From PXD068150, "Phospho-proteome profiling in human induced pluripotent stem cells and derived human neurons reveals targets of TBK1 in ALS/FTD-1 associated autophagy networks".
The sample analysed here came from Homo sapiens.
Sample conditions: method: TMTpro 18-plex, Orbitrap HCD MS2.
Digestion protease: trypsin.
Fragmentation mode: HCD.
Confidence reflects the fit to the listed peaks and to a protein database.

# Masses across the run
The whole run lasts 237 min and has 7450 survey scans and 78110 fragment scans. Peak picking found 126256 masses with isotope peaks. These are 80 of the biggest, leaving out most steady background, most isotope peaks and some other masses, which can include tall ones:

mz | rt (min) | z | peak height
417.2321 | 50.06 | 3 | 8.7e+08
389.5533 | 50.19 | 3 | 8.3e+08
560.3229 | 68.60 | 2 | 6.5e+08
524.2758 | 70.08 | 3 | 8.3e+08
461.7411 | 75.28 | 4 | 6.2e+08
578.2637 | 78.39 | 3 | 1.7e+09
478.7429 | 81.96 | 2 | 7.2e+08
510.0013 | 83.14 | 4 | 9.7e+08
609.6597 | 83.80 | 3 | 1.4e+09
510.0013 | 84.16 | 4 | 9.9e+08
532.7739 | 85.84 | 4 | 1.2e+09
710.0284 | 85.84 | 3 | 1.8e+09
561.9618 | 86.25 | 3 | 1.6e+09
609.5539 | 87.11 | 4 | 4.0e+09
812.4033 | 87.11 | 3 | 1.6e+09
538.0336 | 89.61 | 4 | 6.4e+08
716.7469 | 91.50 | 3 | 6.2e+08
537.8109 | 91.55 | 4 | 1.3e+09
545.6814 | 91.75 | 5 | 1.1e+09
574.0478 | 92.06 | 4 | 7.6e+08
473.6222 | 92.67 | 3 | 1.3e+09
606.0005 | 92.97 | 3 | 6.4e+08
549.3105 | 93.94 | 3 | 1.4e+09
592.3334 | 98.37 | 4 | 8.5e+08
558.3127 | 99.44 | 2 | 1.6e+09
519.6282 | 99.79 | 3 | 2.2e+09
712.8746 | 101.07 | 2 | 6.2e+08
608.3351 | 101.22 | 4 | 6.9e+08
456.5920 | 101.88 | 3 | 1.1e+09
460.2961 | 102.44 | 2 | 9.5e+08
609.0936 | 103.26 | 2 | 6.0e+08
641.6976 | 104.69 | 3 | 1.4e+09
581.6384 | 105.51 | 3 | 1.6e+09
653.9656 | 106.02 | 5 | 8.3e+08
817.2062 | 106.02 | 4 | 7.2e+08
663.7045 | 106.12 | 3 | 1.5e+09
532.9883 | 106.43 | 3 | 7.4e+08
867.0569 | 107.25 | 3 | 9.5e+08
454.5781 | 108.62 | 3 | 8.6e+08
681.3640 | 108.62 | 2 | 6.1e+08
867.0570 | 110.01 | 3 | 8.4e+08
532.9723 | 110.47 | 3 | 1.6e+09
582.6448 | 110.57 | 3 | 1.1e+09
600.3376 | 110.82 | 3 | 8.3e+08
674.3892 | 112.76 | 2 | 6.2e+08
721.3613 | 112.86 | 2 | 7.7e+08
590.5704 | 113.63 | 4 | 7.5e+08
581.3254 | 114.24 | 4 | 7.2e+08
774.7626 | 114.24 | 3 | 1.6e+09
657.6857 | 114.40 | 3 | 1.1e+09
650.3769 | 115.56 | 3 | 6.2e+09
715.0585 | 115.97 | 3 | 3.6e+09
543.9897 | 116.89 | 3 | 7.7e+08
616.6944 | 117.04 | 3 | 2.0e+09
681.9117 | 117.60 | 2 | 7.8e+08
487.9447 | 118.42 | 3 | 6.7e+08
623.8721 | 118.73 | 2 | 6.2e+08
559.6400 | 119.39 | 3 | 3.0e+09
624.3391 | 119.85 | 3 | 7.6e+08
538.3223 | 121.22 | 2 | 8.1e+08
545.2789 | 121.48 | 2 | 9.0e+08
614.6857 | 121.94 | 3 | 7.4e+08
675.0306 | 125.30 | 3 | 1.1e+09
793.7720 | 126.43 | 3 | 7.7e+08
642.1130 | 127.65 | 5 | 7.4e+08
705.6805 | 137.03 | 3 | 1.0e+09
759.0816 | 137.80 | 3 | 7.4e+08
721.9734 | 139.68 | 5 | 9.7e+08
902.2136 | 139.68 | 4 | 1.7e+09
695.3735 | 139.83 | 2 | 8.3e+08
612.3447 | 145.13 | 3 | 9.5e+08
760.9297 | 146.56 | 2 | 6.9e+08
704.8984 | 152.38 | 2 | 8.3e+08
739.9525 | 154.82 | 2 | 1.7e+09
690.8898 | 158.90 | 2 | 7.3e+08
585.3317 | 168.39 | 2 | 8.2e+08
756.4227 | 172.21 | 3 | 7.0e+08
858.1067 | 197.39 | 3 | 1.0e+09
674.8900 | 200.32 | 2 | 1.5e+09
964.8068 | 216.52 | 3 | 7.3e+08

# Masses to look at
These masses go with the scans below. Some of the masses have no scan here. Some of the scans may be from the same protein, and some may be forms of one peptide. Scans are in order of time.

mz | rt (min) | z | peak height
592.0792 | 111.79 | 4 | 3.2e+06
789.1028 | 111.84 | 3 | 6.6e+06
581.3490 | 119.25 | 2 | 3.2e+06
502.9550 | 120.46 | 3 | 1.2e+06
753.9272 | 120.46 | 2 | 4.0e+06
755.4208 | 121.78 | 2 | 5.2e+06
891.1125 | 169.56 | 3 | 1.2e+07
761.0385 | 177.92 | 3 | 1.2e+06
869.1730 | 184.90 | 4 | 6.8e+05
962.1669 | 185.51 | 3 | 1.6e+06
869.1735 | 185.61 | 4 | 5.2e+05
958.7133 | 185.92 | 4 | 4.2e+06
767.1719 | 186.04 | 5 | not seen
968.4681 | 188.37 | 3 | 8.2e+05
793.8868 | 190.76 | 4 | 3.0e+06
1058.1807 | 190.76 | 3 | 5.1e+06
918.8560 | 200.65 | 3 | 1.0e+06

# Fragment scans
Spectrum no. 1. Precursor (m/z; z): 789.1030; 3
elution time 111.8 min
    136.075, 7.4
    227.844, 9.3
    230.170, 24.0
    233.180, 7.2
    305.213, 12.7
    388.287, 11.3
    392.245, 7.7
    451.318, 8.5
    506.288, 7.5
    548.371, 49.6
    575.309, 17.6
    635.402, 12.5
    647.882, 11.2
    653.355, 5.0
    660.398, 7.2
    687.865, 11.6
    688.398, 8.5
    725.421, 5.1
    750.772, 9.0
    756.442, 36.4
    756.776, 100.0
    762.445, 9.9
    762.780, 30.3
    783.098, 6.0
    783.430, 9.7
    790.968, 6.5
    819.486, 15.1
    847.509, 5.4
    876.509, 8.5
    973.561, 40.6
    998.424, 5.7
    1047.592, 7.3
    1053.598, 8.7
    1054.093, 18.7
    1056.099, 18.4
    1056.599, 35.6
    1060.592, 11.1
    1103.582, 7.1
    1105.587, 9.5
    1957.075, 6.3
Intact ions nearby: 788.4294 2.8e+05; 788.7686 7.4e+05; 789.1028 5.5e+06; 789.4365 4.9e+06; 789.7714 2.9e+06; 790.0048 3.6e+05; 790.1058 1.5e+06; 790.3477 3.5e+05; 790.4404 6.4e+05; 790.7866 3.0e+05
Match: (tmtpro)-SNS(ph)ISK(tmtpro)SPGPSSPK(tmtpro)
ID confidence: 90%
Runners-up: (tmtpro)-SNSIS(ph)K(tmtpro)SPGPSSPK(tmtpro) (confidence 5%)
Localization is not certain.
Explained peaks, assuming the first: 548.371 y2 | 973.561 y7 | 756.442 precursor-H3PO4+++ | 575.309 b3-H3PO4 | 819.486 y5 | 305.213 tag ion | 635.402 y3 | 687.865 b7-H2O++ | 647.882 b7-H3PO4++ | 1060.592 y8 | 783.430 precursor-NH3+++ | 876.509 y6 | 688.398 b4-H3PO4 | 451.318 y1 | 392.245 b1 | 506.288 b2 | 783.098 precursor-H2O+++ | 653.355 b6++

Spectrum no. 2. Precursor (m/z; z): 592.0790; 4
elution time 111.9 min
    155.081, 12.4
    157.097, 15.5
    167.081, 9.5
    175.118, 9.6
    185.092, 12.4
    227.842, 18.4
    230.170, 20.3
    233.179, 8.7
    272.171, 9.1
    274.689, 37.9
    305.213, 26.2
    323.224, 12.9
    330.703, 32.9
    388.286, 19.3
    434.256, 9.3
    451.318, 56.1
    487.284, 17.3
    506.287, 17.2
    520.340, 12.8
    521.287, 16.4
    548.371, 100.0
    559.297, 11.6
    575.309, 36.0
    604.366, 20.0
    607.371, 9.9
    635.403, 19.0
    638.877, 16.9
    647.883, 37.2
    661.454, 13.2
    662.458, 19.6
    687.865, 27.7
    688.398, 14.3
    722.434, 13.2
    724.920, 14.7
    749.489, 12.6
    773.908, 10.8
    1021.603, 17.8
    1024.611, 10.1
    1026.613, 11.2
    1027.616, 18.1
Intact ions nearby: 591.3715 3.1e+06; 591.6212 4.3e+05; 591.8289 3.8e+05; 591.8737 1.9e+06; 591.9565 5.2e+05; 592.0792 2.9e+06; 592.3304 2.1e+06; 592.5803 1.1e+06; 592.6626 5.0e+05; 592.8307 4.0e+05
Same neutral mass as scan 1, in a different charge state and at about the same time. The peaks in common include that scan's b2, y1, y2 and y3.
Match: (tmtpro)-SNS(ph)ISK(tmtpro)SPGPSSPK(tmtpro)
ID confidence: 80%
Runners-up: (tmtpro)-SNSIS(ph)K(tmtpro)SPGPSSPK(tmtpro) (confidence 10%); (tmtpro)-SNSISK(tmtpro)S(ph)PGPSSPK(tmtpro) (confidence 5%)
Localization is not certain.
Explained peaks, assuming the first: 548.371 y2 | 451.318 y1 | 274.689 y2++ | 647.883 b7-H3PO4++ | 575.309 b3-H3PO4 | 687.865 b7-H2O++ | 305.213 tag ion | 604.366 b6-H3PO4++ | 635.403 y3 | 487.284 y7++ | 506.287 b2 | 157.097 internal-SP-CO | 724.920 b9-H3PO4++ | 688.398 b4-H3PO4 | 722.434 y4 | 520.340 internal-SK(tmtpro) | 185.092 internal-SP | 155.081 internal-PG | 773.908 b9++ | 607.371 internal-SK(tmtpro)S | 167.081 internal-SP-H2O

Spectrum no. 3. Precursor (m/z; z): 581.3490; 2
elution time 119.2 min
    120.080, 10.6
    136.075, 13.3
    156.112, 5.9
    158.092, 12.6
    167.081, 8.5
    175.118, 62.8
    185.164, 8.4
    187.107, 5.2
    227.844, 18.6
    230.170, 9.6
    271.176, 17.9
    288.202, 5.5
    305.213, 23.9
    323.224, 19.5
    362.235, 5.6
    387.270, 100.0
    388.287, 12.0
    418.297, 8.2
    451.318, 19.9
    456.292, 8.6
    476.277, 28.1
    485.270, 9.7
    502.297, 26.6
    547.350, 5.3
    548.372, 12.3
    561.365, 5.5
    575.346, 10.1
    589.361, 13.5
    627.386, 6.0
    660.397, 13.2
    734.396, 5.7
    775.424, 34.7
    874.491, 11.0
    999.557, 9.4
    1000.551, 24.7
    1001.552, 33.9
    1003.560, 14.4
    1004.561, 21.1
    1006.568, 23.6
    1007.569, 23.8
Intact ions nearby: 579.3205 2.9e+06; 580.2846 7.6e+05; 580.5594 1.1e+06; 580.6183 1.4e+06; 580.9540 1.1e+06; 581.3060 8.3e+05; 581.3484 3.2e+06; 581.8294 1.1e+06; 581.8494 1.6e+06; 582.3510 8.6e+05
Match: (tmtpro)-GNLAN(deam)VIR
ID confidence: 99%
Explained peaks: 387.270 y3 | 175.118 y1 | 775.424 b5 | 476.277 b2 | 502.297 y4 | 305.213 tag ion | 271.176 y2-NH3 | 589.361 b3 | 660.397 b4 | 158.092 y1-NH3 | 874.491 b6 | 485.270 y4-NH3 | 362.235 b1 | 561.365 a3 | 288.202 y2

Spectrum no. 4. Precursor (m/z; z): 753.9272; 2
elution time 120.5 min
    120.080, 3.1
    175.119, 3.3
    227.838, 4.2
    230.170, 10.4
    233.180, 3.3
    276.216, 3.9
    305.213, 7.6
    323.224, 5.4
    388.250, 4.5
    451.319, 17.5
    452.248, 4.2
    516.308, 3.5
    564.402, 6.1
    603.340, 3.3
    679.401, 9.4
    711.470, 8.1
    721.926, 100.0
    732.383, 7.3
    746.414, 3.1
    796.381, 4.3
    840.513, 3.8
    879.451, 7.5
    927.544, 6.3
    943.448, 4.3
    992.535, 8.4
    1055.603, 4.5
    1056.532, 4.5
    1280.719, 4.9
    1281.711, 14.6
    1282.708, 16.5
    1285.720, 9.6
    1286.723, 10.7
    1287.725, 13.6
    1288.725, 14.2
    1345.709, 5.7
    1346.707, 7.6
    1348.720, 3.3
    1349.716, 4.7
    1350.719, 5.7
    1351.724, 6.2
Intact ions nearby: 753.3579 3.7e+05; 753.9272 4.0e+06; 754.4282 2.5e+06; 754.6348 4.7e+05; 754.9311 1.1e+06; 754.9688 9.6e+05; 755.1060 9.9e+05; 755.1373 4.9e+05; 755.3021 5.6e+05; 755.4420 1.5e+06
Match: (tmtpro)-M(ox)QSEFIK(tmtpro)
ID confidence: 99%
Explained peaks: 721.926 precursor-CH4SO++ | 451.319 y1 | 992.535 b6-CH4SO | 711.470 y3 | 305.213 tag ion | 879.451 b5-CH4SO | 732.383 b4-CH4SO | 927.544 y5 | 564.402 y2 | 1055.603 y6 | 1056.532 b6 | 796.381 b4 | 943.448 b5 | 452.248 b1 | 840.513 y4 | 516.308 b2-CH4SO | 603.340 b3-CH4SO | 120.080 Imm-F

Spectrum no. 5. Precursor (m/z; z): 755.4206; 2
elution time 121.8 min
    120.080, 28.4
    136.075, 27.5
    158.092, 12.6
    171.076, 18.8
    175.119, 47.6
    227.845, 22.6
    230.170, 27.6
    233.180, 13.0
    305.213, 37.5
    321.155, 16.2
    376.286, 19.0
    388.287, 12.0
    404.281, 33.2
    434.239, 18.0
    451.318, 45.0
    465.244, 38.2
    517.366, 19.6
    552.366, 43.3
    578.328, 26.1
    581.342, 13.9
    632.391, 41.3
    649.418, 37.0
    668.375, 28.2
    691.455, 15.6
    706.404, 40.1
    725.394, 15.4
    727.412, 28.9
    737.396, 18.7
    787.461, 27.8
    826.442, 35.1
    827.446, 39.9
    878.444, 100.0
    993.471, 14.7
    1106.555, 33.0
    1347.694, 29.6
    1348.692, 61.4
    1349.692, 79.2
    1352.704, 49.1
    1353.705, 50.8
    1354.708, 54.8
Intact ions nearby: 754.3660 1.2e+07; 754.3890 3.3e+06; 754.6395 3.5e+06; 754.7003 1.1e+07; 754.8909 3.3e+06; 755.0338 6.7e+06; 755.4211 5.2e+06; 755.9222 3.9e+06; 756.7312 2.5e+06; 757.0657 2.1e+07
Match: (tmtpro)-VIDQQNGLYR
ID confidence: 90%
Explained peaks: 878.444 y7 | 175.119 y1 | 632.391 b3 | 305.213 tag ion | 404.281 b1 | 1106.555 y9 | 136.075 Imm-Y | 517.366 b2 | 376.286 a1 | 434.239 y3-NH3 | 321.155 y2-NH3 | 993.471 y8 | 158.092 y1-NH3

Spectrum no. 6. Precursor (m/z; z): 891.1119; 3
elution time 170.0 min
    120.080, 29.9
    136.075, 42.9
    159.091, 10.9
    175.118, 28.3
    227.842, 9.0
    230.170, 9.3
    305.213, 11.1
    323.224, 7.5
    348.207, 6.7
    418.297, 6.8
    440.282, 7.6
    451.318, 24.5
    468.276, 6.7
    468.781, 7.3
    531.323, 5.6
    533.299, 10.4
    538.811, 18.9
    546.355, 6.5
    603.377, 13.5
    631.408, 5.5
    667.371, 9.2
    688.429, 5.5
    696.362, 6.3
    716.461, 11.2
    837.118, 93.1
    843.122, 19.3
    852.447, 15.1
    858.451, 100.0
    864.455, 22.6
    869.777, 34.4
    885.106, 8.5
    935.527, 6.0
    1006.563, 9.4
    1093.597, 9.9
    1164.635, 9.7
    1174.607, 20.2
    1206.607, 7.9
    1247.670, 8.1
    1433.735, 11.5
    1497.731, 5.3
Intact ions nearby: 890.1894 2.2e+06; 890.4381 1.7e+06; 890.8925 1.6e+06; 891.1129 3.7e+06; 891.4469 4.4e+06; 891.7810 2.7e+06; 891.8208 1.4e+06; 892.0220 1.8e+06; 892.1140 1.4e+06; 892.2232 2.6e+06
Match: (tmtpro)-YAGALRAS(ph)GEM(ox)ASAQYITAALR
ID confidence: 90%
Explained peaks: 858.451 precursor-H3PO4+++ | 136.075 Imm-Y | 869.777 precursor-CH4SO+++ | 175.118 y1 | 538.811 b8-H3PO4++ | 1433.735 y14-CH4SO | 305.213 tag ion | 1093.597 y10 | 1164.635 y11 | 1006.563 y9 | 667.371 b4 | 885.106 precursor-H2O+++ | 1247.670 y12-CH4SO | 440.282 a1 | 468.781 b6++ | 468.276 b1 | 935.527 y8 | 531.323 y5 | 1497.731 y14

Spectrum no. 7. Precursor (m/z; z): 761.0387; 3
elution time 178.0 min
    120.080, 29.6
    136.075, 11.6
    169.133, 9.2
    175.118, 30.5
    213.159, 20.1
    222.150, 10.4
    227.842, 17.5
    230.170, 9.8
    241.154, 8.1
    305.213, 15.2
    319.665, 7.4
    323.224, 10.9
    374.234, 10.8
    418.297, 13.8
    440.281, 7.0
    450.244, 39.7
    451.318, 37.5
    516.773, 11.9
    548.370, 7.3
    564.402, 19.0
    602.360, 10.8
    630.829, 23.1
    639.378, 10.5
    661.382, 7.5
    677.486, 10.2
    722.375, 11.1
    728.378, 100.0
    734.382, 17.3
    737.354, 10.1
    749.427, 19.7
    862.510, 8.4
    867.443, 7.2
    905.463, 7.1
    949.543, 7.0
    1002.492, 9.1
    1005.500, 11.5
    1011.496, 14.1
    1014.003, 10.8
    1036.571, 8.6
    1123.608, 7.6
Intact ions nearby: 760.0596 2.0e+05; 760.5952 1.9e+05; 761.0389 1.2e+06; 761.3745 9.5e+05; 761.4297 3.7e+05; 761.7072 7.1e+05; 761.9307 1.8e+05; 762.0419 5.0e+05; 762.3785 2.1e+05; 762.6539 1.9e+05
Match: (tmtpro)-S(ph)PPAC(cam)SSSSSSLFSAVVAR
ID confidence: 90%
Explained peaks: 728.378 precursor-H3PO4+++ | 175.118 y1 | 120.080 Imm-F | 749.427 y7 | 305.213 tag ion | 602.360 y6 | 639.378 b4-H3PO4 | 737.354 b4 | 1036.571 y10 | 862.510 y8 | 1123.608 y11 | 949.543 y9

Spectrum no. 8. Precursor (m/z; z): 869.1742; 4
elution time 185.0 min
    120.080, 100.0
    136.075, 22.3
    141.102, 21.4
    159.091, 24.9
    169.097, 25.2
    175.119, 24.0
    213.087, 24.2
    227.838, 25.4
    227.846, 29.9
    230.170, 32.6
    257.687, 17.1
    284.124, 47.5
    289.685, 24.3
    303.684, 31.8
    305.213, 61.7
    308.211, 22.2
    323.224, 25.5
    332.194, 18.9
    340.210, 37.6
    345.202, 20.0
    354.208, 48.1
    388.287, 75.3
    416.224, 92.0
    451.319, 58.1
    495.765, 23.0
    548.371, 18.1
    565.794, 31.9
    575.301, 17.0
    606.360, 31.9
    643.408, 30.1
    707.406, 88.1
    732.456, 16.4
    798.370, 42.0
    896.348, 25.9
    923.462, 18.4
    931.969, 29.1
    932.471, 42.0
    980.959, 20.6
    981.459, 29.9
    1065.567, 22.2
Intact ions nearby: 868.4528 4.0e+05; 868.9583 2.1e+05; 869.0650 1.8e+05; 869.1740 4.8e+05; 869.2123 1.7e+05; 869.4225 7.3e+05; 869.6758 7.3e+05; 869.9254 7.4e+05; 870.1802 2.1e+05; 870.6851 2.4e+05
Match: (ac)-MK(tmtpro)TPADTGFAFPDWAYK(tmtpro)PESS(ph)PGSR
ID confidence: 65%
Runners-up: (ac)-MK(tmtpro)TPADTGFAFPDWAYK(tmtpro)PES(ph)SPGSR (confidence 20%)
Localization is not certain.
Explained peaks, assuming the first: 120.080 Imm-F | 416.224 y4 | 707.406 b3 | 305.213 tag ion | 354.208 b3++ | 284.124 internal-PAD | 798.370 y8-H3PO4 | 932.471 y14-H3PO4++ iso1 | 606.360 b2 | 565.794 b8-H2O++ | 303.684 b2++ | 981.459 y14++ iso1 | 931.969 y14-H3PO4++ | 896.348 y8 | 169.097 internal-PA | 159.091 Imm-W | 213.087 internal-PD | 175.119 y1 | 495.765 b6++ | 136.075 Imm-Y | 1065.567 internal-PDWAYK(tmtpro) | 141.102 internal-PA-CO | 980.959 y14++ | 345.202 b3-H2O++

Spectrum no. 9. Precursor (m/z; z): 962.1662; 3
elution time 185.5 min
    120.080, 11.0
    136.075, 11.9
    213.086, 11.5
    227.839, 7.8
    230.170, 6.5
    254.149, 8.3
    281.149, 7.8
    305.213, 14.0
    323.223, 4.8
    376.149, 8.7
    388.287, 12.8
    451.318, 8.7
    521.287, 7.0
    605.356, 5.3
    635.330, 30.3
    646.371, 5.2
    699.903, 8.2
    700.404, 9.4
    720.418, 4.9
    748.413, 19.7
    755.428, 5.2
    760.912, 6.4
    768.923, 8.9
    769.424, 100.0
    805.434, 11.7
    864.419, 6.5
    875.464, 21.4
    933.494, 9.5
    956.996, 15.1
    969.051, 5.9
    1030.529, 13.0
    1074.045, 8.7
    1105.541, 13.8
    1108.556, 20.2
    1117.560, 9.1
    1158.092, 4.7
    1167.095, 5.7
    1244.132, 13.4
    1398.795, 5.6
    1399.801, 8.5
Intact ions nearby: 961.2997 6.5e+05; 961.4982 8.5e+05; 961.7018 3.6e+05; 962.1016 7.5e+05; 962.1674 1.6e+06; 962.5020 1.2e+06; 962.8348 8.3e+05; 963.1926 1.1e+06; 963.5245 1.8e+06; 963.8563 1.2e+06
Match: (tmtpro)-SENLGQGDK(tmtpro)PDYFSSVATVVY
ID confidence: 99%
Explained peaks: 769.424 b9++ | 635.330 b3 | 875.464 b11++ | 1108.556 b15-H2O++ | 748.413 b4 | 956.996 b12++ | 305.213 tag ion | 1105.541 b8 | 1244.132 b18-H2O++ | 1030.529 b13++ | 136.075 Imm-Y | 805.434 b5 | 213.086 internal-PD | 120.080 Imm-F | 933.494 b6 | 1117.560 b15++ | 1074.045 b14++ | 376.149 internal-PDY | 281.149 y2 | 521.287 b2 | 760.912 b9-NH3++ | 1167.095 b16++ | 605.356 internal-GDK(tmtpro) | 720.418 a4 | 1158.092 b16-H2O++

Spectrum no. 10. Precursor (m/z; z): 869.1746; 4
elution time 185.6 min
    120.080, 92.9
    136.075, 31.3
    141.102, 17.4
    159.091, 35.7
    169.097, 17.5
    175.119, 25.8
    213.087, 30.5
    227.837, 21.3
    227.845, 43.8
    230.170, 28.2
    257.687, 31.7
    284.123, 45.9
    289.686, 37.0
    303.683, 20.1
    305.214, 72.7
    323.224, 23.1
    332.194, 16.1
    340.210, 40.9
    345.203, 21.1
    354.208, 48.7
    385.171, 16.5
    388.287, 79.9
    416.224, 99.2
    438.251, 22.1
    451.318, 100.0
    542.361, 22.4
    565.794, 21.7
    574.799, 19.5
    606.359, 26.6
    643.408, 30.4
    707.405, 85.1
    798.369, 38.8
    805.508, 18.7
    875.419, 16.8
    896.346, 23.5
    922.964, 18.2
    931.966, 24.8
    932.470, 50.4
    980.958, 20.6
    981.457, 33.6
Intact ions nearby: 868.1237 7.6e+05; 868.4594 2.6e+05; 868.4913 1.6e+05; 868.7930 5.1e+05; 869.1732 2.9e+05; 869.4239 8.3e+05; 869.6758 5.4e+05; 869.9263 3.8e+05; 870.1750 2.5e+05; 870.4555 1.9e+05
Match: (ac)-MK(tmtpro)TPADTGFAFPDWAYK(tmtpro)PESS(ph)PGSR
ID confidence: 65%
Runners-up: (ac)-MK(tmtpro)TPADTGFAFPDWAYK(tmtpro)PES(ph)SPGSR (confidence 20%)
Localization is not certain.
Explained peaks, assuming the first: 416.224 y4 | 120.080 Imm-F | 707.405 b3 | 305.214 tag ion | 932.470 y14-H3PO4++ iso1 | 354.208 b3++ | 284.123 internal-PAD | 798.369 y8-H3PO4 | 159.091 Imm-W | 981.457 y14++ iso1 | 136.075 Imm-Y | 213.087 internal-PD | 606.359 b2 | 175.119 y1 | 931.966 y14-H3PO4++ | 896.346 y8 | 438.251 b5++ | 565.794 b8-H2O++ | 345.203 b3-H2O++ | 980.958 y14++ | 303.683 b2++ | 574.799 b8++ | 169.097 internal-PA | 141.102 internal-PA-CO | 385.171 internal-TPAD

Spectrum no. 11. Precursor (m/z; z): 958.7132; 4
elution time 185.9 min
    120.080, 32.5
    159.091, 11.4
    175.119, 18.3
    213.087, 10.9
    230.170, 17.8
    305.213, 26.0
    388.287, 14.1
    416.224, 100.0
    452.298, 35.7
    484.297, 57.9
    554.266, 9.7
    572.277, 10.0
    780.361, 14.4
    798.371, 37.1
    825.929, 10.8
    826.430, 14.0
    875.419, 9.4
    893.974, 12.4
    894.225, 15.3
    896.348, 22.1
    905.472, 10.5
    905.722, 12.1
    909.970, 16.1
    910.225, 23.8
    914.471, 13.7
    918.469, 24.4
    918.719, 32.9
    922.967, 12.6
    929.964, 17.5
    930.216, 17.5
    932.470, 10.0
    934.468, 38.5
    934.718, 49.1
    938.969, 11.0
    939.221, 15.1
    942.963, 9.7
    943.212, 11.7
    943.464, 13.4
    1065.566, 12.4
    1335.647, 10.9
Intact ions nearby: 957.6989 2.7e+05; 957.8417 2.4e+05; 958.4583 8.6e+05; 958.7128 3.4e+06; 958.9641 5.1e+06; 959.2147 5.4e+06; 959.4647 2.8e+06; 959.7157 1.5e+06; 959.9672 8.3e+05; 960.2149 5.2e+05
Match: (tmtpro)-M(ox)K(tmtpro)T(ph)PADTGFAFPDWAYK(tmtpro)PESS(ph)PGSR
ID confidence: 75%
Runners-up: (tmtpro)-M(ox)K(tmtpro)T(ph)PADTGFAFPDWAYK(tmtpro)PES(ph)SPGSR (confidence 15%)
Localization is not certain.
Explained peaks, assuming the first: 416.224 y4 | 484.297 b3-H3PO4++ | 798.371 y8-H3PO4 | 120.080 Imm-F | 305.213 tag ion | 896.348 y8 | 175.119 y1 | 826.430 y12-H3PO4++ iso1 | 1065.566 b3 | 159.091 Imm-W | 825.929 y12-H3PO4++ | 572.277 y6-H3PO4

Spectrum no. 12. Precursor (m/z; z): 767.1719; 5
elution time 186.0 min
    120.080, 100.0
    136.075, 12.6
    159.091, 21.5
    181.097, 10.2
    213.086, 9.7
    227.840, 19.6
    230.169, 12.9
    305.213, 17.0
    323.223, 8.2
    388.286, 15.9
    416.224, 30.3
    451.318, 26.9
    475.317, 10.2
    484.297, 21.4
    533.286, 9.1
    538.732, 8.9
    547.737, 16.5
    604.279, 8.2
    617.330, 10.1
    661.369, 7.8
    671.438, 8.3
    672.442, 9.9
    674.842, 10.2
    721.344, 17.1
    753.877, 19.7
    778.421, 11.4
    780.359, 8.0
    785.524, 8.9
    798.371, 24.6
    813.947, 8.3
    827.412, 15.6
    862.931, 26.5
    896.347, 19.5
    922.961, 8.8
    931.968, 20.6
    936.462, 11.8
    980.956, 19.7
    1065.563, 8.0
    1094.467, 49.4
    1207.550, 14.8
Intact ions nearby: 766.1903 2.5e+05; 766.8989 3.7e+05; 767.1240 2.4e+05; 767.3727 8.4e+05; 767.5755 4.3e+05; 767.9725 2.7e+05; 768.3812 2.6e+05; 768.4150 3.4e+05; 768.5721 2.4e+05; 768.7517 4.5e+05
Match: (tmtpro)-M(ox)K(tmtpro)T(ph)PADTGFAFPDWAYK(tmtpro)PESS(ph)PGSR
ID confidence: 75%
Runners-up: (tmtpro)-M(ox)K(tmtpro)T(ph)PADTGFAFPDWAYK(tmtpro)PES(ph)SPGSR (confidence 15%)
Localization is not certain.
Explained peaks, assuming the first: 120.080 Imm-F | 416.224 y4 | 862.931 b10++ | 798.371 y8-H3PO4 | 159.091 Imm-W | 484.297 b3-H3PO4++ | 931.968 y14-H3PO4++ | 753.877 b8++ | 980.956 y14++ | 896.347 y8 | 305.213 tag ion | 827.412 b9++ | 136.075 Imm-Y | 936.462 b11++ | 778.421 b9-H3PO4++ | 674.842 b6++ | 617.330 b5++ | 213.086 internal-PD | 533.286 b3++ | 813.947 b10-H3PO4++ | 1065.563 b3

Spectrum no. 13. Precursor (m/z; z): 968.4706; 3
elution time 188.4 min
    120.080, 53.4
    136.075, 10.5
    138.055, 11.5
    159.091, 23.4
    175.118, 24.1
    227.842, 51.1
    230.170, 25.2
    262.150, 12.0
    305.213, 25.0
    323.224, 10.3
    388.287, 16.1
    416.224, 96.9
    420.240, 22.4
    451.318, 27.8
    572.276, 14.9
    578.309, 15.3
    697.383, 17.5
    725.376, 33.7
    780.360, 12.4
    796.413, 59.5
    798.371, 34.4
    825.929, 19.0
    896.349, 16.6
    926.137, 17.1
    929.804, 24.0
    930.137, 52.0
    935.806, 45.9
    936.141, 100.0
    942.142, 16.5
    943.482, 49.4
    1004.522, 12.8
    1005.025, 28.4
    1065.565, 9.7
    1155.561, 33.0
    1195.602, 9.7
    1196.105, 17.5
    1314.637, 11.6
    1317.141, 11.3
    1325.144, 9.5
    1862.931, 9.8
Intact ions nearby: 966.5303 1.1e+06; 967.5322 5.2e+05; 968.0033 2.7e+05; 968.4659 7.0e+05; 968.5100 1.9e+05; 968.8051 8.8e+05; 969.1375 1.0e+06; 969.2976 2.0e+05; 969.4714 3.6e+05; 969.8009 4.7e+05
Match: (tmtpro)-DTGFAFPDWAYK(tmtpro)PESS(ph)PGSR
ID confidence: 85%
Runners-up: (tmtpro)-DTGFAFPDWAYK(tmtpro)PES(ph)SPGSR (confidence 10%)
Localization is not certain.
Explained peaks, assuming the first: 936.141 precursor-H3PO4+++ iso1 | 416.224 y4 | 796.413 b5 | 120.080 Imm-F | 943.482 b6 | 935.806 precursor-H3PO4+++ | 798.371 y8-H3PO4 | 725.376 b4 | 1155.561 b8 | 1005.025 b12++ iso1 | 305.213 tag ion | 175.118 y1 | 159.091 Imm-W | 420.240 b1 | 825.929 y12-H3PO4++ | 1196.105 b16-H3PO4++ iso1 | 697.383 a4 | 896.349 y8 | 578.309 b3 | 572.276 y6-H3PO4 | 1004.522 b12++ | 262.150 y2 | 136.075 Imm-Y | 1862.931 y14-H3PO4 | 1065.565 internal-PDWAYK(tmtpro) | 1195.602 b16-H3PO4++

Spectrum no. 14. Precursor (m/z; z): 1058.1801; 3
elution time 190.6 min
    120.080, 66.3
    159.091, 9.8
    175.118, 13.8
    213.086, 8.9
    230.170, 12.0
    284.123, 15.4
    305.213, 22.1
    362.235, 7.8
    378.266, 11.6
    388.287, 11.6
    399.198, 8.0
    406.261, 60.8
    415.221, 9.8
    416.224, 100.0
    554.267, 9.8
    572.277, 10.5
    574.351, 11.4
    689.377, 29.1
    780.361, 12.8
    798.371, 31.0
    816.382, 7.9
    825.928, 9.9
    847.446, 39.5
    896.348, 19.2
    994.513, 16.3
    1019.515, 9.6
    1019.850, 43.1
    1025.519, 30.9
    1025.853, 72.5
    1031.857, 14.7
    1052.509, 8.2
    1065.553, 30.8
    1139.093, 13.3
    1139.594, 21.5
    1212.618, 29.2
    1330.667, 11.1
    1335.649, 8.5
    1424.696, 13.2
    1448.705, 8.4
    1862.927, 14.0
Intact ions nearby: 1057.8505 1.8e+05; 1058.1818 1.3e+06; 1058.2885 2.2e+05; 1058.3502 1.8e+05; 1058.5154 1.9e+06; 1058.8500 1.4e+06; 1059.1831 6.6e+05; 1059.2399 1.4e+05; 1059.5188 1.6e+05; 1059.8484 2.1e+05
Against scan 13, this peptide measures about 269.13 Da heavier. The peaks in common include that scan's y1, y4 and y8. Moved by the same mass: scan 13's b1 to 689.377 (b4 here), b3 to 847.446 (b6 here), b4 to 994.513 (b7 here), b5 to 1065.553 (b8 here), b6 to 1212.618 (b9 here).
Match: (tmtpro)-TPADTGFAFPDWAYK(tmtpro)PESS(ph)PGSR
ID confidence: 85%
Runners-up: (tmtpro)-TPADTGFAFPDWAYK(tmtpro)PES(ph)SPGSR (confidence 15%)
Localization is not certain.
Explained peaks, assuming the first: 416.224 y4 | 1025.853 precursor-H3PO4+++ iso1 | 120.080 Imm-F | 406.261 b1 | 847.446 b6 | 798.371 y8-H3PO4 | 1025.519 precursor-H3PO4+++ | 1065.553 b8 | 1212.618 b9 | 689.377 b4 | 305.213 tag ion | 1139.594 b15++ iso1 | 896.348 y8 | 994.513 b7 | 284.123 internal-PAD | 1862.927 y14-H3PO4 | 175.118 y1 | 1139.093 b15++ | 1424.696 b11 | 378.266 a1 | 574.351 b3 | 572.277 y6-H3PO4 | 825.928 y12-H3PO4++ | 159.091 Imm-W | 213.086 internal-PD | 1052.509 precursor-NH3+++ | 399.198 y4-NH3

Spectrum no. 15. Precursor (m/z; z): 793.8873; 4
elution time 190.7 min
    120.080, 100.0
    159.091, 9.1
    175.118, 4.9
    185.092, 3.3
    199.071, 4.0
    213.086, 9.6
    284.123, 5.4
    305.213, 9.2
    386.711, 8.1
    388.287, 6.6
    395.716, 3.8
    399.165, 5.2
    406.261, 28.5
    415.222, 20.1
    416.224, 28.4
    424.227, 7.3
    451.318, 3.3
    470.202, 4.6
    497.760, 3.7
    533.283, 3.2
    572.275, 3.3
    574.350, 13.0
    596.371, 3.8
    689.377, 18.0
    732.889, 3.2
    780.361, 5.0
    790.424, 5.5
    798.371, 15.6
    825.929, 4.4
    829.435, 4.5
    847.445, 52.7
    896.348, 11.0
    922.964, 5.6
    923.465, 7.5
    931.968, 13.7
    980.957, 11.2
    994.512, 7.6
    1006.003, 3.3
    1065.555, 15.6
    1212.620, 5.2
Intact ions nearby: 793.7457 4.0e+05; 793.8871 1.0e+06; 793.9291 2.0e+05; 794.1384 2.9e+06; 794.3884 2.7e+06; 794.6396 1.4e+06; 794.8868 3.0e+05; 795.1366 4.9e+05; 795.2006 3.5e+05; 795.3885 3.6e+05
The same neutral mass as scan 14, in a different charge state and at about the same time. Shared peaks include that scan's b4, b6, b7, b8, b9, y1, y4 and y8.
Match: (tmtpro)-TPADTGFAFPDWAYK(tmtpro)PESS(ph)PGSR
ID confidence: 80%
Runners-up: (tmtpro)-TPADTGFAFPDWAYK(tmtpro)PES(ph)SPGSR (confidence 20%)
Localization is not certain.
Explained peaks, assuming the first: 120.080 Imm-F | 847.445 b6 | 406.261 b1 | 416.224 y4 | 689.377 b4 | 798.371 y8-H3PO4 | 1065.555 b8 | 931.968 y14-H3PO4++ | 574.350 b3 | 980.957 y14++ | 896.348 y8 | 213.086 internal-PD | 305.213 tag ion | 159.091 Imm-W | 994.512 b7 | 790.424 b5 | 284.123 internal-PAD | 1212.620 b9 | 399.165 internal-PDW | 175.118 y1 | 470.202 internal-PDWA | 829.435 b6-H2O | 825.929 y12-H3PO4++ | 596.371 internal-YK(tmtpro) | 185.092 internal-PD-CO | 572.275 y6-H3PO4 | 732.889 y11-H3PO4++

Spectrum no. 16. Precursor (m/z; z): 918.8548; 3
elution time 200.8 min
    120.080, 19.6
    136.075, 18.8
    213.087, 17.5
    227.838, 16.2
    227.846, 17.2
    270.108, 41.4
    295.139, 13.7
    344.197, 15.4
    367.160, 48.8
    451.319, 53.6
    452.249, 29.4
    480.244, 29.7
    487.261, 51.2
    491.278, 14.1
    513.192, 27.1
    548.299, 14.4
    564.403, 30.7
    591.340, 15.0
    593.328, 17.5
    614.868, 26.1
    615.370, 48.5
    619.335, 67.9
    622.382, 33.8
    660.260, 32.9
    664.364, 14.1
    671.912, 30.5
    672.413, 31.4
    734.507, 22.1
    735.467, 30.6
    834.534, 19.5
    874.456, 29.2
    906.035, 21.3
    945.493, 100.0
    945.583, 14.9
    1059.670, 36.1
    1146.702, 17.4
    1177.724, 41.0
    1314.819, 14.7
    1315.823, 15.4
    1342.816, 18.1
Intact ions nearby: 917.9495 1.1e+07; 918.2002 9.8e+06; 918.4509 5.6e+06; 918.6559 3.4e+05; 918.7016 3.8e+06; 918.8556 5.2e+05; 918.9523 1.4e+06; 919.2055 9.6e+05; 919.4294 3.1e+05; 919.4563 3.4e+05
Match: (tmtpro)-ADGAPSAAPPDGLLASPDLGLLK(tmtpro)
ID confidence: 90%
Explained peaks: 945.493 b8 | 619.335 b4 | 451.319 y1 | 367.160 internal-PPDG | 270.108 internal-PDG | 1059.670 y7 | 564.403 y2 | 480.244 internal-PPDGL | 874.456 b7 | 734.507 y4 | 593.328 internal-PPDGLL | 1146.702 y8 | 591.340 a4 | 945.583 y6-NH3 | 548.299 b3 | 491.278 b2

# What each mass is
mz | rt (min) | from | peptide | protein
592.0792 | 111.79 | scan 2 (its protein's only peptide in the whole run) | (tmtpro)-SNS(ph)ISK(tmtpro)SPGPSSPK(tmtpro) (site uncertain) | LIMK2 (rests on one peptide)
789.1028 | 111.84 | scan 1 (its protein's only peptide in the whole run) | (tmtpro)-SNS(ph)ISK(tmtpro)SPGPSSPK(tmtpro) (site uncertain) | LIMK2 (rests on one peptide)
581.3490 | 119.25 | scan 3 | (tmtpro)-GNLAN(deam)VIR | SLC25A4 (or a close relative)
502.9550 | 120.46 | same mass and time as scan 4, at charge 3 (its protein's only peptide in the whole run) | (tmtpro)-M(ox)QSEFIK(tmtpro) | DNAAF2 (rests on one peptide)
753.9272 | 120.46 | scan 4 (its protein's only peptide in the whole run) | (tmtpro)-M(ox)QSEFIK(tmtpro) | DNAAF2 (rests on one peptide)
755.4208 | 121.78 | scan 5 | (tmtpro)-VIDQQNGLYR | RPA1
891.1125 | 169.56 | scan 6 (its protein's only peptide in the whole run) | (tmtpro)-YAGALRAS(ph)GEM(ox)ASAQYITAALR | USP14 (rests on one peptide)
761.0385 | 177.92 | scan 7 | (tmtpro)-S(ph)PPAC(cam)SSSSSSLFSAVVAR | ERF
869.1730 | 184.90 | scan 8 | (ac)-MK(tmtpro)TPADTGFAFPDWAYK(tmtpro)PESS(ph)PGSR (site uncertain) | ERF
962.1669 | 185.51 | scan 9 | (tmtpro)-SENLGQGDK(tmtpro)PDYFSSVATVVY | RPA1
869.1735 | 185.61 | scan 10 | (ac)-MK(tmtpro)TPADTGFAFPDWAYK(tmtpro)PESS(ph)PGSR (site uncertain) | ERF
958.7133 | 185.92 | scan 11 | (tmtpro)-M(ox)K(tmtpro)T(ph)PADTGFAFPDWAYK(tmtpro)PESS(ph)PGSR (site uncertain) | ERF
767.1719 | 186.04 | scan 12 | (tmtpro)-M(ox)K(tmtpro)T(ph)PADTGFAFPDWAYK(tmtpro)PESS(ph)PGSR (site uncertain) | ERF
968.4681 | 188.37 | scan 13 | (tmtpro)-DTGFAFPDWAYK(tmtpro)PESS(ph)PGSR (site uncertain) | ERF
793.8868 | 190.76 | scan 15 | (tmtpro)-TPADTGFAFPDWAYK(tmtpro)PESS(ph)PGSR (site uncertain) | ERF
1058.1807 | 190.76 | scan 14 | (tmtpro)-TPADTGFAFPDWAYK(tmtpro)PESS(ph)PGSR (site uncertain) | ERF
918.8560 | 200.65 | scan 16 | (tmtpro)-ADGAPSAAPPDGLLASPDLGLLK(tmtpro) | JUND

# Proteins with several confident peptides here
- Scans 5 and 9: 2 peptides of Replication protein A 70 kDa DNA-binding subunit (RPA1, P27694). These scans cover residues 450-470 and 490-499 of its 616 residues.
- Scans 7, 8, 10, 11, 12, 13, 14 and 15: 4 peptides of ETS domain-containing transcription factor ERF (ERF, P50548). These scans cover residues 1-25 and 161-179 of its 548 residues.